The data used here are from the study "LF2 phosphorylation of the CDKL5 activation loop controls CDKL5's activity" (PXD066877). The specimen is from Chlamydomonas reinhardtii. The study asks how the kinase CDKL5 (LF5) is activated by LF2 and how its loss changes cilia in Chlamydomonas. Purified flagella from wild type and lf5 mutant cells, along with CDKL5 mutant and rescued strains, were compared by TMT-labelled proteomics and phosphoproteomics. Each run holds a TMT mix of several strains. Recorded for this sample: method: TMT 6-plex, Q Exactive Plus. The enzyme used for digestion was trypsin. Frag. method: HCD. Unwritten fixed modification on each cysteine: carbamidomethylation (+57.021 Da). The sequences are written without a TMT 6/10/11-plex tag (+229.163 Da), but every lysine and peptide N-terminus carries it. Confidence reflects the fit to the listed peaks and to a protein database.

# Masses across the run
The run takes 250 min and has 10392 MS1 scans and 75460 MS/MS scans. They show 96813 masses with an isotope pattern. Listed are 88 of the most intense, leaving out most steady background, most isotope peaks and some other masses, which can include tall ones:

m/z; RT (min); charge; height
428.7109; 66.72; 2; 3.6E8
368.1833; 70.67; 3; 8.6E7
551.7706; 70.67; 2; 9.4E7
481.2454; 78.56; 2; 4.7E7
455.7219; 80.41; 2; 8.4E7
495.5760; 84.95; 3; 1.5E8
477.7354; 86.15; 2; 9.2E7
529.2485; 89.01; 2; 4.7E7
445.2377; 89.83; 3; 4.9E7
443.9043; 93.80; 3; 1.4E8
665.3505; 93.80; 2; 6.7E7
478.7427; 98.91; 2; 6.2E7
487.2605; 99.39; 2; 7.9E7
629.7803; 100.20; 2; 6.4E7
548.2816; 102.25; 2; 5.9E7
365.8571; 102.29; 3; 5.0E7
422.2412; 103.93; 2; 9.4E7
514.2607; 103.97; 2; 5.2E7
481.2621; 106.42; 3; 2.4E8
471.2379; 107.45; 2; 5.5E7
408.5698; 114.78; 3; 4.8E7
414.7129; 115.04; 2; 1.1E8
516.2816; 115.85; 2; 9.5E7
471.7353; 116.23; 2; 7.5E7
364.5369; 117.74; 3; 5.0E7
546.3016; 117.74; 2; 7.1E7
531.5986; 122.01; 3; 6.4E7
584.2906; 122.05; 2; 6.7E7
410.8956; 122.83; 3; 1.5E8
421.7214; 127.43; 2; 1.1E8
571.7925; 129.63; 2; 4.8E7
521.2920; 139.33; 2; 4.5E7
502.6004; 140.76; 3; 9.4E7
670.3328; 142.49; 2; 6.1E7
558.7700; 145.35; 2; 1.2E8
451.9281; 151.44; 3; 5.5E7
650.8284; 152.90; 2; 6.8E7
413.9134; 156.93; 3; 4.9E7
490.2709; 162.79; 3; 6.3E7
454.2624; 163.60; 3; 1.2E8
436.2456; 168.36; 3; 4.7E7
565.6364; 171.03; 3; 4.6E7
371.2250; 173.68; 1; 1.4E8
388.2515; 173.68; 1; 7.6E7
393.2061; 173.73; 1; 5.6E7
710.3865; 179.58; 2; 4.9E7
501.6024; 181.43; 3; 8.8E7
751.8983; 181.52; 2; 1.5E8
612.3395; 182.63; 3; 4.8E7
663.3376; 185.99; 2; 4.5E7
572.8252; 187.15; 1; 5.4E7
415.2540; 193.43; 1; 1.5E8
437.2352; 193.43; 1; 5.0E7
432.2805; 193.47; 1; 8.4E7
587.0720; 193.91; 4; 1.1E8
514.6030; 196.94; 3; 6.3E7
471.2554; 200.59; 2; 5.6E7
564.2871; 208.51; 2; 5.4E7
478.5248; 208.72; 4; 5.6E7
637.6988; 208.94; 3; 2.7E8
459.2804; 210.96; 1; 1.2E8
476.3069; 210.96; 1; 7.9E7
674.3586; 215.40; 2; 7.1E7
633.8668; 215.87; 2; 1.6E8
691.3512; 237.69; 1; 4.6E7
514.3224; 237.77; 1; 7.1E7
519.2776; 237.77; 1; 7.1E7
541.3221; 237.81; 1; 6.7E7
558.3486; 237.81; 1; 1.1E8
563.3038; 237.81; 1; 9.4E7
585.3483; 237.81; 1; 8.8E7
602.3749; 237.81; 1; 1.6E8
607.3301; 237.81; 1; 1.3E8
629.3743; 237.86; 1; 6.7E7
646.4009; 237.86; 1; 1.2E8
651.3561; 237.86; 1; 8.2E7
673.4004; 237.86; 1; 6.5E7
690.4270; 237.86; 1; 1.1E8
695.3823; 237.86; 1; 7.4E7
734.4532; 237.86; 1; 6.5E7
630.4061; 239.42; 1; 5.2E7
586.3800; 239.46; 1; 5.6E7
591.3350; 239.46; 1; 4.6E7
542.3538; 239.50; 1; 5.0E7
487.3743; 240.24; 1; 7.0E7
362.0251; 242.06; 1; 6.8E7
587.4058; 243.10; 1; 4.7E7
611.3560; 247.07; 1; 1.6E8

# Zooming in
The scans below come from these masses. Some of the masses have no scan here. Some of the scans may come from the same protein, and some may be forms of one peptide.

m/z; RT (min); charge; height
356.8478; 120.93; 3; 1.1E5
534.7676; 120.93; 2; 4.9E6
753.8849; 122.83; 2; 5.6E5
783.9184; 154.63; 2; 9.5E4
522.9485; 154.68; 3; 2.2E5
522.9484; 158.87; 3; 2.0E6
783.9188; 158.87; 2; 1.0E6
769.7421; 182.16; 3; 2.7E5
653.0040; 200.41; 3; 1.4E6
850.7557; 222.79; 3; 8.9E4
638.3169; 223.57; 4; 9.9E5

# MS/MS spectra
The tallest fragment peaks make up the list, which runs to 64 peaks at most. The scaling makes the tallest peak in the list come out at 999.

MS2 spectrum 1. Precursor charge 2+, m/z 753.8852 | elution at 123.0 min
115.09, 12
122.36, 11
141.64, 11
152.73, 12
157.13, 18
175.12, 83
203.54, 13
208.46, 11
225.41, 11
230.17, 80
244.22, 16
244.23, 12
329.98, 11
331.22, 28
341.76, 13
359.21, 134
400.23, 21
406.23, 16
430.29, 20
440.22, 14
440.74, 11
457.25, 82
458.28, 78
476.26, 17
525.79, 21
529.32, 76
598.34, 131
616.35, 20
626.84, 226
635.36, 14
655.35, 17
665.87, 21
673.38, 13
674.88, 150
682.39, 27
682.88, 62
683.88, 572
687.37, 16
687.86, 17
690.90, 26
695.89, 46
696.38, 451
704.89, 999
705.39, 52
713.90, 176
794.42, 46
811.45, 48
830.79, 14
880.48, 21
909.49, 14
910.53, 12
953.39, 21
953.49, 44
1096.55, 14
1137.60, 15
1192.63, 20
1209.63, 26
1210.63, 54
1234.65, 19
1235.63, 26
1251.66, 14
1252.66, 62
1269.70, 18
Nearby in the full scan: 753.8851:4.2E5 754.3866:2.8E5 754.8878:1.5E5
Possible peptides:
  EVAS[Phospho]PTRGPQR (confident)
Source protein: Uncharacterized protein (CHLRE_10g428664v5, A0A2K3D9P4)
Peak assignments: 704.89 is prec-H3PO4++ | 696.38 is y6-H2O | 359.21 is b1 | 598.34 is b4-H3PO4 | 175.12 is y1 | 457.25 is y4 | 230.17 is tag ion | 458.28 is b2 | 529.32 is b3 | 811.45 is y7 | 794.42 is y7-NH3 | 331.22 is a1 | 880.48 is y8-H3PO4 | 400.23 is y3 | 525.79 is y10-H3PO4++ | 430.29 is a2 | 476.26 is y9-H3PO4++ | 406.23 is y7++ | 440.22 is y4-NH3 | 440.74 is y8-H3PO4++

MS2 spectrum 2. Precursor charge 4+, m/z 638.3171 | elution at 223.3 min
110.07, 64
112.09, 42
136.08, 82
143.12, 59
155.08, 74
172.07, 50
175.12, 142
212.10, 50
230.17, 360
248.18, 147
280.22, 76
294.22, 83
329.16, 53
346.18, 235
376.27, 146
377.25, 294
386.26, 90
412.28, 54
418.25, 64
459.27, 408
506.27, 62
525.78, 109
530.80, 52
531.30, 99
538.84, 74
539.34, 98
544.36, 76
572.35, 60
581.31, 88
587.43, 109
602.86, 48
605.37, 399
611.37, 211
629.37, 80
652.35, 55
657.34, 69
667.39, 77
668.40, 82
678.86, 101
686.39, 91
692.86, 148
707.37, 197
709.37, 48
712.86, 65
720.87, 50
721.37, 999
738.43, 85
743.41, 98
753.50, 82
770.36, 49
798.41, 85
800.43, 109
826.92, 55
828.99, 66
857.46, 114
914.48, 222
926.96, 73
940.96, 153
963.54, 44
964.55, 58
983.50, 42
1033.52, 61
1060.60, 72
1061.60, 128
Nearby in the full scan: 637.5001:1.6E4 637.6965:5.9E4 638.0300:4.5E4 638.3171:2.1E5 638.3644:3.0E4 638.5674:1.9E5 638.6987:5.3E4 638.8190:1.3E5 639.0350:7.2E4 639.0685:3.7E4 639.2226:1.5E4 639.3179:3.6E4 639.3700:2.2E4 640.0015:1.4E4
Possible peptides:
  TSYAGNARPPS[Phospho]AGPGGGGGGILGNR (confident)
Source protein: Uncharacterized protein (CHLRE_10g428664v5, A0A2K3D9P4)
Peak assignments: 721.37 is b13-H3PO4++ | 459.27 is y4 | 230.17 is tag ion | 346.18 is y3 | 914.48 is y11 | 940.96 is b20-H3PO4++ | 692.86 is b12-H3PO4++ | 175.12 is y1 | 857.46 is y10 | 525.78 is b8++ | 800.43 is y9 | 743.41 is y8 | 686.39 is y7 | 581.31 is b3 | 798.41 is b15-H3PO4++ | 136.08 is immonium Y | 629.37 is y6 | 155.08 is internal-GP | 657.34 is b11-H3PO4++ | 418.25 is b2 | 506.27 is y12++ | 1033.52 is b8-NH3 | 572.35 is y5 | 826.92 is b16-H3PO4++ | 652.35 is b4 | 329.16 is y3-NH3 | 212.10 is internal-GPG | 172.07 is internal-GN | 770.36 is b13++ | 709.37 is b5 | 112.09 is immonium R-NH3

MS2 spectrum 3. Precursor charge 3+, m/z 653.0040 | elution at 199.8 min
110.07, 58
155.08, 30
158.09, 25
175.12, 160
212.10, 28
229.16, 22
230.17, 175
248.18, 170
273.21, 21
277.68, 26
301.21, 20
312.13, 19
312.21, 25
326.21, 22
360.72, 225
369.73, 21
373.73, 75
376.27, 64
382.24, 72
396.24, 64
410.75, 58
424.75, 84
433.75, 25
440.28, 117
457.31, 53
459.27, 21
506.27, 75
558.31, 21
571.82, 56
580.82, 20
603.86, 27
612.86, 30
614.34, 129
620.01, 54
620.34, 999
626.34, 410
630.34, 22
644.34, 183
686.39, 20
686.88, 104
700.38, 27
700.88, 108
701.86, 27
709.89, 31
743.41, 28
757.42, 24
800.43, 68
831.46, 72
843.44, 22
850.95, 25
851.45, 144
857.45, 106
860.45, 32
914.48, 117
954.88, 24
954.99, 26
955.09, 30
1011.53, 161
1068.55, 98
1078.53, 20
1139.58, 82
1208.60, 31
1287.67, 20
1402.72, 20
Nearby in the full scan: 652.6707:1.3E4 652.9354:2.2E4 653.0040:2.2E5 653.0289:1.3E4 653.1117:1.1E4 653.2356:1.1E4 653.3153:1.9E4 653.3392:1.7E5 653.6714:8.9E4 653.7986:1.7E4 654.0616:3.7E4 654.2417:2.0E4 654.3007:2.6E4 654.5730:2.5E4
Against scan 2, the neutral mass is about 593.25 Da lighter. Recurring here: scan 2's y1, y4, y7, y8, y9, y10, y11 and y12++. Shifted by that mass, divided by the ion's charge: scan 2's b8++ to 229.16 (b2++ here).
Possible peptides:
  ARPPS[Phospho]AGPGGGGGGILGNR (confident)
Source protein: Uncharacterized protein (CHLRE_10g428664v5, A0A2K3D9P4)
Peak assignments: 620.34 is prec-H3PO4+++ | 360.72 is b5-H3PO4++ | 644.34 is b14-H3PO4++ | 230.17 is tag ion | 1011.53 is y12 | 175.12 is y1 | 440.28 is b2-NH3 | 914.48 is y11 | 700.88 is b15-H3PO4++ | 857.45 is y10 | 1068.55 is y13 | 424.75 is b7-H3PO4++ | 1139.58 is y14 | 506.27 is y12++ | 800.43 is y9 | 396.24 is b6-H3PO4++ | 457.31 is b2 | 1208.60 is y15-H3PO4 | 155.08 is internal-GP | 743.41 is y8 | 212.10 is internal-GPG | 701.86 is y17-H3PO4++ | 277.68 is b3++ | 158.09 is y1-NH3 | 757.42 is b16-H3PO4++ | 229.16 is b2++ | 326.21 is b4++ | 459.27 is y4 | 273.21 is a1 | 1402.72 is y17-H3PO4 | 686.39 is y7 | 1287.67 is b14-H3PO4 | 301.21 is b1

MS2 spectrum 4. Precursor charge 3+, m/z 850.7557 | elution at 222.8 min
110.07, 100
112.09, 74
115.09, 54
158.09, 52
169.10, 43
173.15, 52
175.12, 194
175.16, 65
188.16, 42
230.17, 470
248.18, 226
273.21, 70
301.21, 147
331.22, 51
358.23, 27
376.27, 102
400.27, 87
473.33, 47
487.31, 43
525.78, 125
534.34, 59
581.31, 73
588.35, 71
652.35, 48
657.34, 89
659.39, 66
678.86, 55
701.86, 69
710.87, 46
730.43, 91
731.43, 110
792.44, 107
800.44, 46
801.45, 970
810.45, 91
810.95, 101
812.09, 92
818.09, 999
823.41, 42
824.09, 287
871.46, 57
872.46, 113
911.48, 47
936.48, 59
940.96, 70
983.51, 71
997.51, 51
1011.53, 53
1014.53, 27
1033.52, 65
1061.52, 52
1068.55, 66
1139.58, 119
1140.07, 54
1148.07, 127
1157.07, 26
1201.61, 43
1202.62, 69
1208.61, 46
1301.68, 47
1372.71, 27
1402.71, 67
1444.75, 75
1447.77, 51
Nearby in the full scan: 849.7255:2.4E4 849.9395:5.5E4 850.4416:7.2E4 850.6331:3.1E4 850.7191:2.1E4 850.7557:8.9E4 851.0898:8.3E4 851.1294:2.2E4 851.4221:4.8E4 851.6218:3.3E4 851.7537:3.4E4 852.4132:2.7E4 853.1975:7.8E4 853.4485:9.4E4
Same neutral mass as scan 2, in a different charge state. Recurring here: that scan's b3, b4, b8++, y1 and y9.
Possible peptides:
  TSYAGNARPPS[Phospho]AGPGGGGGGILGNR (confident)
Source protein: Uncharacterized protein (CHLRE_10g428664v5, A0A2K3D9P4)
Peak assignments: 818.09 is prec-H3PO4+++ | 230.17 is tag ion | 175.12 is y1 | 525.78 is b8++ | 1139.58 is y14 | 657.34 is b11-H3PO4++ | 112.09 is immonium R-NH3 | 581.31 is b3 | 940.96 is b20-H3PO4++ | 701.86 is y17-H3PO4++ | 1402.71 is y17-H3PO4 | 1068.55 is y13 | 1033.52 is b8-NH3 | 936.48 is y22-H3PO4++ | 1011.53 is y12 | 1061.52 is y24-H3PO4++ | 158.09 is y1-NH3 | 331.22 is b1 | 997.51 is b21-H3PO4++ | 652.35 is b4 | 800.44 is y9 | 1208.61 is y15-H3PO4 | 823.41 is b6

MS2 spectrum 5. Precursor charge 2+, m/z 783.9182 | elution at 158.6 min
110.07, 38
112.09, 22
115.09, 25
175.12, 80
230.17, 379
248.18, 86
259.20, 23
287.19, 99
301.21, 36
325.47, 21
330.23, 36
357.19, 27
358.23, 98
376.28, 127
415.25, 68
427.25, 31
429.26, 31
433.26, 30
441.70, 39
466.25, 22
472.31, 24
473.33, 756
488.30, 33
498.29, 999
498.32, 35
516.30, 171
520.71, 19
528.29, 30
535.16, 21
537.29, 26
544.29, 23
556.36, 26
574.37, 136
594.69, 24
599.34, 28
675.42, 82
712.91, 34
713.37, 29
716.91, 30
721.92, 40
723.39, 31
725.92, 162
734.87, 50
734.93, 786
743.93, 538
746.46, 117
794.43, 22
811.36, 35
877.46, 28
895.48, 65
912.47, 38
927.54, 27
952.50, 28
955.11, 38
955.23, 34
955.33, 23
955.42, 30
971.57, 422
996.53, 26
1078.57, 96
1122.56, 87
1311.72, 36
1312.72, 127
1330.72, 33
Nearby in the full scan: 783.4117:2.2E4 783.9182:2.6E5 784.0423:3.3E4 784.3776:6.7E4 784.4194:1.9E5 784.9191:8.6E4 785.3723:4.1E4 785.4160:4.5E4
Possible peptides:
  GAGT[Phospho]PQATTPK (confident)
Source protein: Uncharacterized protein (CHLRE_10g428664v5, A0A2K3D9P4)
Peak assignments: 498.29 is b4-H3PO4 | 734.93 is prec-H3PO4++ | 473.33 is y2 | 971.57 is y7 | 230.17 is tag ion | 574.37 is y3 | 376.28 is y1 | 746.46 is y5 | 287.19 is b1 | 358.23 is b2 | 675.42 is y4 | 415.25 is b3 | 895.48 is b8-H3PO4 | 330.23 is a2 | 723.39 is b6-H3PO4 | 996.53 is b9-H3PO4 | 556.36 is y3-H2O | 259.20 is a1 | 794.43 is b7-H3PO4

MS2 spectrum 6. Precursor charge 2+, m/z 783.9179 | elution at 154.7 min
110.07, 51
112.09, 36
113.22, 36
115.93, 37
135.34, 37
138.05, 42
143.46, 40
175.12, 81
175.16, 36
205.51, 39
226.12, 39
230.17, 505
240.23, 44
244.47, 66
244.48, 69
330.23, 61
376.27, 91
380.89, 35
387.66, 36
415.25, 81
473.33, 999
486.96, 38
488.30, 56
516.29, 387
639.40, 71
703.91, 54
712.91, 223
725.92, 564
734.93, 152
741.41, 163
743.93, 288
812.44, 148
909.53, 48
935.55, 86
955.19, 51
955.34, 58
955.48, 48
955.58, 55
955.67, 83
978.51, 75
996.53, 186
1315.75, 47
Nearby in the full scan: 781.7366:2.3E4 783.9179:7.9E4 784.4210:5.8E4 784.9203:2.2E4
The same precursor as scan 5, but 4 min earlier. A modification may sit on another residue here, which would move the fragments between the two sites. Shared peaks include that scan's b3, y1 and y2.
Possible peptides:
  GAGTPQATT[Phospho]PK (fairly confident)
  GAGTPQAT[Phospho]TPK (doubtful)
Positional isomers that this scan does not fully resolve.
Source protein: Uncharacterized protein (CHLRE_10g428664v5, A0A2K3D9P4)
Peak assignments for the leading candidate: 473.33 is y2 | 230.17 is tag ion | 516.29 is b4 | 996.53 is b9-H3PO4 | 741.41 is b6 | 734.93 is prec-H3PO4++ | 812.44 is b7 | 376.27 is y1 | 415.25 is b3 | 330.23 is a2 | 488.30 is a4 | 226.12 is internal-PQ

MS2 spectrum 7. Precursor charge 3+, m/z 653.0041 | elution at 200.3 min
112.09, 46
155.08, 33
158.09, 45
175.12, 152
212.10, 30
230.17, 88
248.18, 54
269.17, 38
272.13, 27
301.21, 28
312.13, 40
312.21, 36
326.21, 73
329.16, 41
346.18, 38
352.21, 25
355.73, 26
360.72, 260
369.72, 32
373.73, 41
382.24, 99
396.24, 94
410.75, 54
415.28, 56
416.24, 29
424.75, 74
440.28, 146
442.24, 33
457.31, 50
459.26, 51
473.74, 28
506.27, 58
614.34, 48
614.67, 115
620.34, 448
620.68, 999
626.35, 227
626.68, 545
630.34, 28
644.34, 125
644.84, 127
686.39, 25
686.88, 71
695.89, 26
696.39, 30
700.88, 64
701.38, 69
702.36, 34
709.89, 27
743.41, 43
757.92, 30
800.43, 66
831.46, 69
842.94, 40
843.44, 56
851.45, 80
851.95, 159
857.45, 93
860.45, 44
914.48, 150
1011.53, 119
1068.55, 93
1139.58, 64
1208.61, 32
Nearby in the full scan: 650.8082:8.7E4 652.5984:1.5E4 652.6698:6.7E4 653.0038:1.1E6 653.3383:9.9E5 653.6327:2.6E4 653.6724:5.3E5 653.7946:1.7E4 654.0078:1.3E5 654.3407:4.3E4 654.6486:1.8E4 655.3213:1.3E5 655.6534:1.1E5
The same precursor as scan 3. Recurring here: that scan's y8, y9, y10, y11, y12, y12++, y13 and y14.
Possible peptides:
  ARPPS[Phospho]AGPGGGGGGILGNR (confident)
Source protein: Uncharacterized protein (CHLRE_10g428664v5, A0A2K3D9P4)
Peak assignments: 620.34 is prec-H3PO4+++ | 360.72 is b5-H3PO4++ | 175.12 is y1 | 914.48 is y11 | 440.28 is b2-NH3 | 644.84 is b14-H3PO4++ isotope | 644.34 is b14-H3PO4++ | 1011.53 is y12 | 396.24 is b6-H3PO4++ | 857.45 is y10 | 1068.55 is y13 | 230.17 is tag ion | 424.75 is b7-H3PO4++ | 326.21 is b4++ | 701.38 is b15-H3PO4++ isotope | 800.43 is y9 | 1139.58 is y14 | 700.88 is b15-H3PO4++ | 506.27 is y12++ | 459.26 is y4 | 457.31 is b2 | 112.09 is immonium R-NH3 | 158.09 is y1-NH3 | 743.41 is y8 | 329.16 is y3-NH3 | 346.18 is y3 | 269.17 is b3-NH3++ | 442.24 is y4-NH3 | 155.08 is internal-GP | 1208.61 is y15-H3PO4 | 212.10 is internal-GPG | 473.74 is b7++ | 301.21 is b1 | 272.13 is y2-NH3 | 686.39 is y7

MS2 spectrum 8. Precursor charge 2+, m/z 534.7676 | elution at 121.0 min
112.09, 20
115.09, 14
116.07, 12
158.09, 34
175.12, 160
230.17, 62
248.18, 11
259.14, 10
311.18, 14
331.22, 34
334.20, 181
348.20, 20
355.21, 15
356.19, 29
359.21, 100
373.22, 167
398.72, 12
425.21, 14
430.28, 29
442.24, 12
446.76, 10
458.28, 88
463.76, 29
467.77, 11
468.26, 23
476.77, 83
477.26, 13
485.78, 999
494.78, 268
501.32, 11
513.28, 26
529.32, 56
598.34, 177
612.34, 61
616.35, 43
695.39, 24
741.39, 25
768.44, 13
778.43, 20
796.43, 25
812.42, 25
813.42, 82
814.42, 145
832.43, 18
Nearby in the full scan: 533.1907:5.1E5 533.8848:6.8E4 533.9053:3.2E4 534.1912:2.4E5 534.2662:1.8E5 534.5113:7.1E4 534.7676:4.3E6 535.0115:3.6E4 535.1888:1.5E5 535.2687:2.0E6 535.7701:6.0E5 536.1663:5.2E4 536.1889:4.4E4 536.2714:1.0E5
Against scan 1, the neutral mass is about 438.24 Da lighter. Shared peaks include scan 1's b1, b2, b3 and y1. Shifted by that mass: scan 1's y7 to 373.22 (y3 here).
Possible peptides:
  EVAS[Phospho]PTR (fairly confident)
Source protein: Uncharacterized protein (CHLRE_10g428664v5, A0A2K3D9P4)
Peak assignments: 485.78 is prec-H3PO4++ | 598.34 is b4-H3PO4 | 373.22 is y3 | 175.12 is y1 | 359.21 is b1 | 458.28 is b2 | 230.17 is tag ion | 612.34 is y6-H3PO4 | 529.32 is b3 | 158.09 is y1-NH3 | 331.22 is a1 | 356.19 is y3-NH3 | 430.28 is a2 | 513.28 is y5-H3PO4 | 796.43 is b6-H3PO4 | 695.39 is b5-H3PO4 | 112.09 is immonium R-NH3 | 355.21 is y3-H2O | 442.24 is y4-H3PO4 | 501.32 is a3 | 259.14 is y2-NH3

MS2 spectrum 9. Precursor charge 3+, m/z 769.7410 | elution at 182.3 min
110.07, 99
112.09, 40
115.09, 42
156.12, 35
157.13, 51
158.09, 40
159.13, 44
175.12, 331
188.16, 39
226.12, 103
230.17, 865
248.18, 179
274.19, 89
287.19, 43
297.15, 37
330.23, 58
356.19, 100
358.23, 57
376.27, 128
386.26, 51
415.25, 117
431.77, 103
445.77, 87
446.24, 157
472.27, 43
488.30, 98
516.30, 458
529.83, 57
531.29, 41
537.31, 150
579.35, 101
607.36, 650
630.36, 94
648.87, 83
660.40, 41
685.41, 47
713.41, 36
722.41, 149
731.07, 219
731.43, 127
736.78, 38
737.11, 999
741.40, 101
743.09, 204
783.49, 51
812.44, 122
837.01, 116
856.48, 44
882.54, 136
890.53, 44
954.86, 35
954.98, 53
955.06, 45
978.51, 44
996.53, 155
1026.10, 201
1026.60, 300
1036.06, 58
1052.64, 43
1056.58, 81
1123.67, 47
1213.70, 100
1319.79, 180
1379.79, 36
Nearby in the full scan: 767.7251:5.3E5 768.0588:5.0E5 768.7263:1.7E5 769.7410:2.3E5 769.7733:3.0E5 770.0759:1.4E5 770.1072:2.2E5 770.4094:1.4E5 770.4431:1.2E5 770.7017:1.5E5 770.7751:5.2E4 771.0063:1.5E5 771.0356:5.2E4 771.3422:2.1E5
Relative to scan 5, this peptide measures about 740.38 Da heavier. Shared peaks include scan 5's b1, b2 and b3. Moved by the same mass: that scan's y2 to 1213.70 (y9 here).
Possible peptides:
  GAGTPQATT[Phospho]PKEVASPTR (fairly confident)
Source protein: Uncharacterized protein (CHLRE_10g428664v5, A0A2K3D9P4)
Peak assignments: 230.17 is tag ion | 607.36 is y9++ | 516.30 is b4 | 175.12 is y1 | 996.53 is b9-H3PO4 | 812.44 is b7 | 415.25 is b3 | 741.40 is b6 | 1213.70 is y9 | 356.19 is y3-NH3 | 488.30 is a4 | 630.36 is y6 | 648.87 is y10-H3PO4++ | 330.23 is a2 | 358.23 is b2 | 287.19 is b1 | 531.29 is y5 | 112.09 is immonium R-NH3 | 158.09 is y1-NH3 | 297.15 is internal-PQA | 713.41 is a6

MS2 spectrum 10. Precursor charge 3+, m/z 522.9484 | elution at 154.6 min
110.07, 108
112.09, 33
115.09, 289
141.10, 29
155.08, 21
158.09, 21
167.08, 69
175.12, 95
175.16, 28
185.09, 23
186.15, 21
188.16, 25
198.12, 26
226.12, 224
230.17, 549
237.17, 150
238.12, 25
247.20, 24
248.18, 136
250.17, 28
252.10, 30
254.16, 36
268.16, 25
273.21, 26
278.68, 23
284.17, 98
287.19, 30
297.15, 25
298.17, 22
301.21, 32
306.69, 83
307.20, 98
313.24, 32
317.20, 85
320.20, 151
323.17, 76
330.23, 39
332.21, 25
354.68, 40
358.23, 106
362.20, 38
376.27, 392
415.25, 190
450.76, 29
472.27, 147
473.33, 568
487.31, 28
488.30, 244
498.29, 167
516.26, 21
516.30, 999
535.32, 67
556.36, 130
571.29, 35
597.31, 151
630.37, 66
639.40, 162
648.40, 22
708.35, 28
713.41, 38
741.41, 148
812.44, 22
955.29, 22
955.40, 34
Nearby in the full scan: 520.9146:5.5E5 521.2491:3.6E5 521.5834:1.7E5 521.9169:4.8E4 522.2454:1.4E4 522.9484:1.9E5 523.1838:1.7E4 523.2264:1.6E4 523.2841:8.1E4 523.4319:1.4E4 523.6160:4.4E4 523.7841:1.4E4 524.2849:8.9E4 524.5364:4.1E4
Same neutral mass as scan 5, at another charge, but 4 min earlier. A modification may sit on another residue here, which would move the fragments between the two sites. Recurring here: scan 5's b1, b2, b3, y1 and y2.
Possible peptides:
  GAGTPQATT[Phospho]PK (confident)
Source protein: Uncharacterized protein (CHLRE_10g428664v5, A0A2K3D9P4)
Peak assignments: 516.30 is b4 | 473.33 is y2 | 230.17 is tag ion | 376.27 is y1 | 488.30 is a4 | 226.12 is internal-PQ | 415.25 is b3 | 498.29 is b4-H2O | 237.17 is y2++ | 741.41 is b6 | 556.36 is y3-H3PO4 | 358.23 is b2 | 330.23 is a2 | 713.41 is a6 | 287.19 is b1 | 198.12 is internal-PQ-CO | 297.15 is internal-PQA | 278.68 is y3-H3PO4++ | 812.44 is b7

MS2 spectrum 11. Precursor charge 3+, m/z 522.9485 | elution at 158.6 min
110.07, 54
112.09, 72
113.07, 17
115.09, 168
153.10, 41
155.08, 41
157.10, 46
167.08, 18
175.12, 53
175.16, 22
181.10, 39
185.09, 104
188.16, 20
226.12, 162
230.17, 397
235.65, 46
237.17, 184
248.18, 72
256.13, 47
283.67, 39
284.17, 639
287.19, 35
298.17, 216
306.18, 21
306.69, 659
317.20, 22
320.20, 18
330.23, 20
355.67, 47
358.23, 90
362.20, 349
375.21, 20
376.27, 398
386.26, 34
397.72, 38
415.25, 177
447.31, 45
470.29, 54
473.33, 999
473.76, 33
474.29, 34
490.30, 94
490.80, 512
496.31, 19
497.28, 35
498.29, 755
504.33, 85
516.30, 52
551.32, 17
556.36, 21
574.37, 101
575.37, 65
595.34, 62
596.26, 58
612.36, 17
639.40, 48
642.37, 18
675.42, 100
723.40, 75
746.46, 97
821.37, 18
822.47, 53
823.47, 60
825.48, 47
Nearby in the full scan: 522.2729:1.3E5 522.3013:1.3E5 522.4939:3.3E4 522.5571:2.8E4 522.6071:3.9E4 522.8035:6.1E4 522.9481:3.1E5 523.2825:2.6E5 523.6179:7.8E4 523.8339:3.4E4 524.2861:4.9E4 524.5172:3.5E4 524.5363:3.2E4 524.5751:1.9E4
The same precursor as scan 10, but 4 min later. A modification may sit on another residue here, which would move the fragments between the two sites. Recurring here: that scan's b1, b2, b3, y1, y2 and y2++.
Possible peptides:
  GAGT[Phospho]PQATTPK (confident)
Source protein: Uncharacterized protein (CHLRE_10g428664v5, A0A2K3D9P4)
Peak assignments: 473.33 is y2 | 498.29 is b4-H3PO4 | 376.27 is y1 | 230.17 is tag ion | 237.17 is y2++ | 415.25 is b3 | 574.37 is y3 | 675.42 is y4 | 746.46 is y5 | 358.23 is b2 | 723.40 is b6-H3PO4 | 595.34 is b5-H3PO4 | 596.26 is b4 | 287.19 is b1 | 556.36 is y3-H2O | 330.23 is a2 | 821.37 is b6

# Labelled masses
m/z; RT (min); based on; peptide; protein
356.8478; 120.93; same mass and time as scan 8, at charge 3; EVAS[Phospho]PTR; Uncharacterized protein (A0A2K3D9P4)
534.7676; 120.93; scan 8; EVAS[Phospho]PTR; Uncharacterized protein (A0A2K3D9P4)
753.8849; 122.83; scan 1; EVAS[Phospho]PTRGPQR; Uncharacterized protein (A0A2K3D9P4)
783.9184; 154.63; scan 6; GAGTPQATT[Phospho]PK (site uncertain); Uncharacterized protein (A0A2K3D9P4)
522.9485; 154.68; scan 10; GAGTPQATT[Phospho]PK; Uncharacterized protein (A0A2K3D9P4)
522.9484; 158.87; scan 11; GAGT[Phospho]PQATTPK; Uncharacterized protein (A0A2K3D9P4)
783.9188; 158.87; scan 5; GAGT[Phospho]PQATTPK; Uncharacterized protein (A0A2K3D9P4)
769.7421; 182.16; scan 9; GAGTPQATT[Phospho]PKEVASPTR; Uncharacterized protein (A0A2K3D9P4)
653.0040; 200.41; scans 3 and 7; ARPPS[Phospho]AGPGGGGGGILGNR; Uncharacterized protein (A0A2K3D9P4)
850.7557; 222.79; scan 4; TSYAGNARPPS[Phospho]AGPGGGGGGILGNR; Uncharacterized protein (A0A2K3D9P4)
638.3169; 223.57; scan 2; TSYAGNARPPS[Phospho]AGPGGGGGGILGNR; Uncharacterized protein (A0A2K3D9P4)

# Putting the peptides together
- Scans 1, 2, 3, 4, 5, 6, 7, 8, 9, 10 and 11: 6 peptides of Uncharacterized protein (CHLRE_10g428664v5, A0A2K3D9P4). These scans cover residues 35-81 of its 728 residues.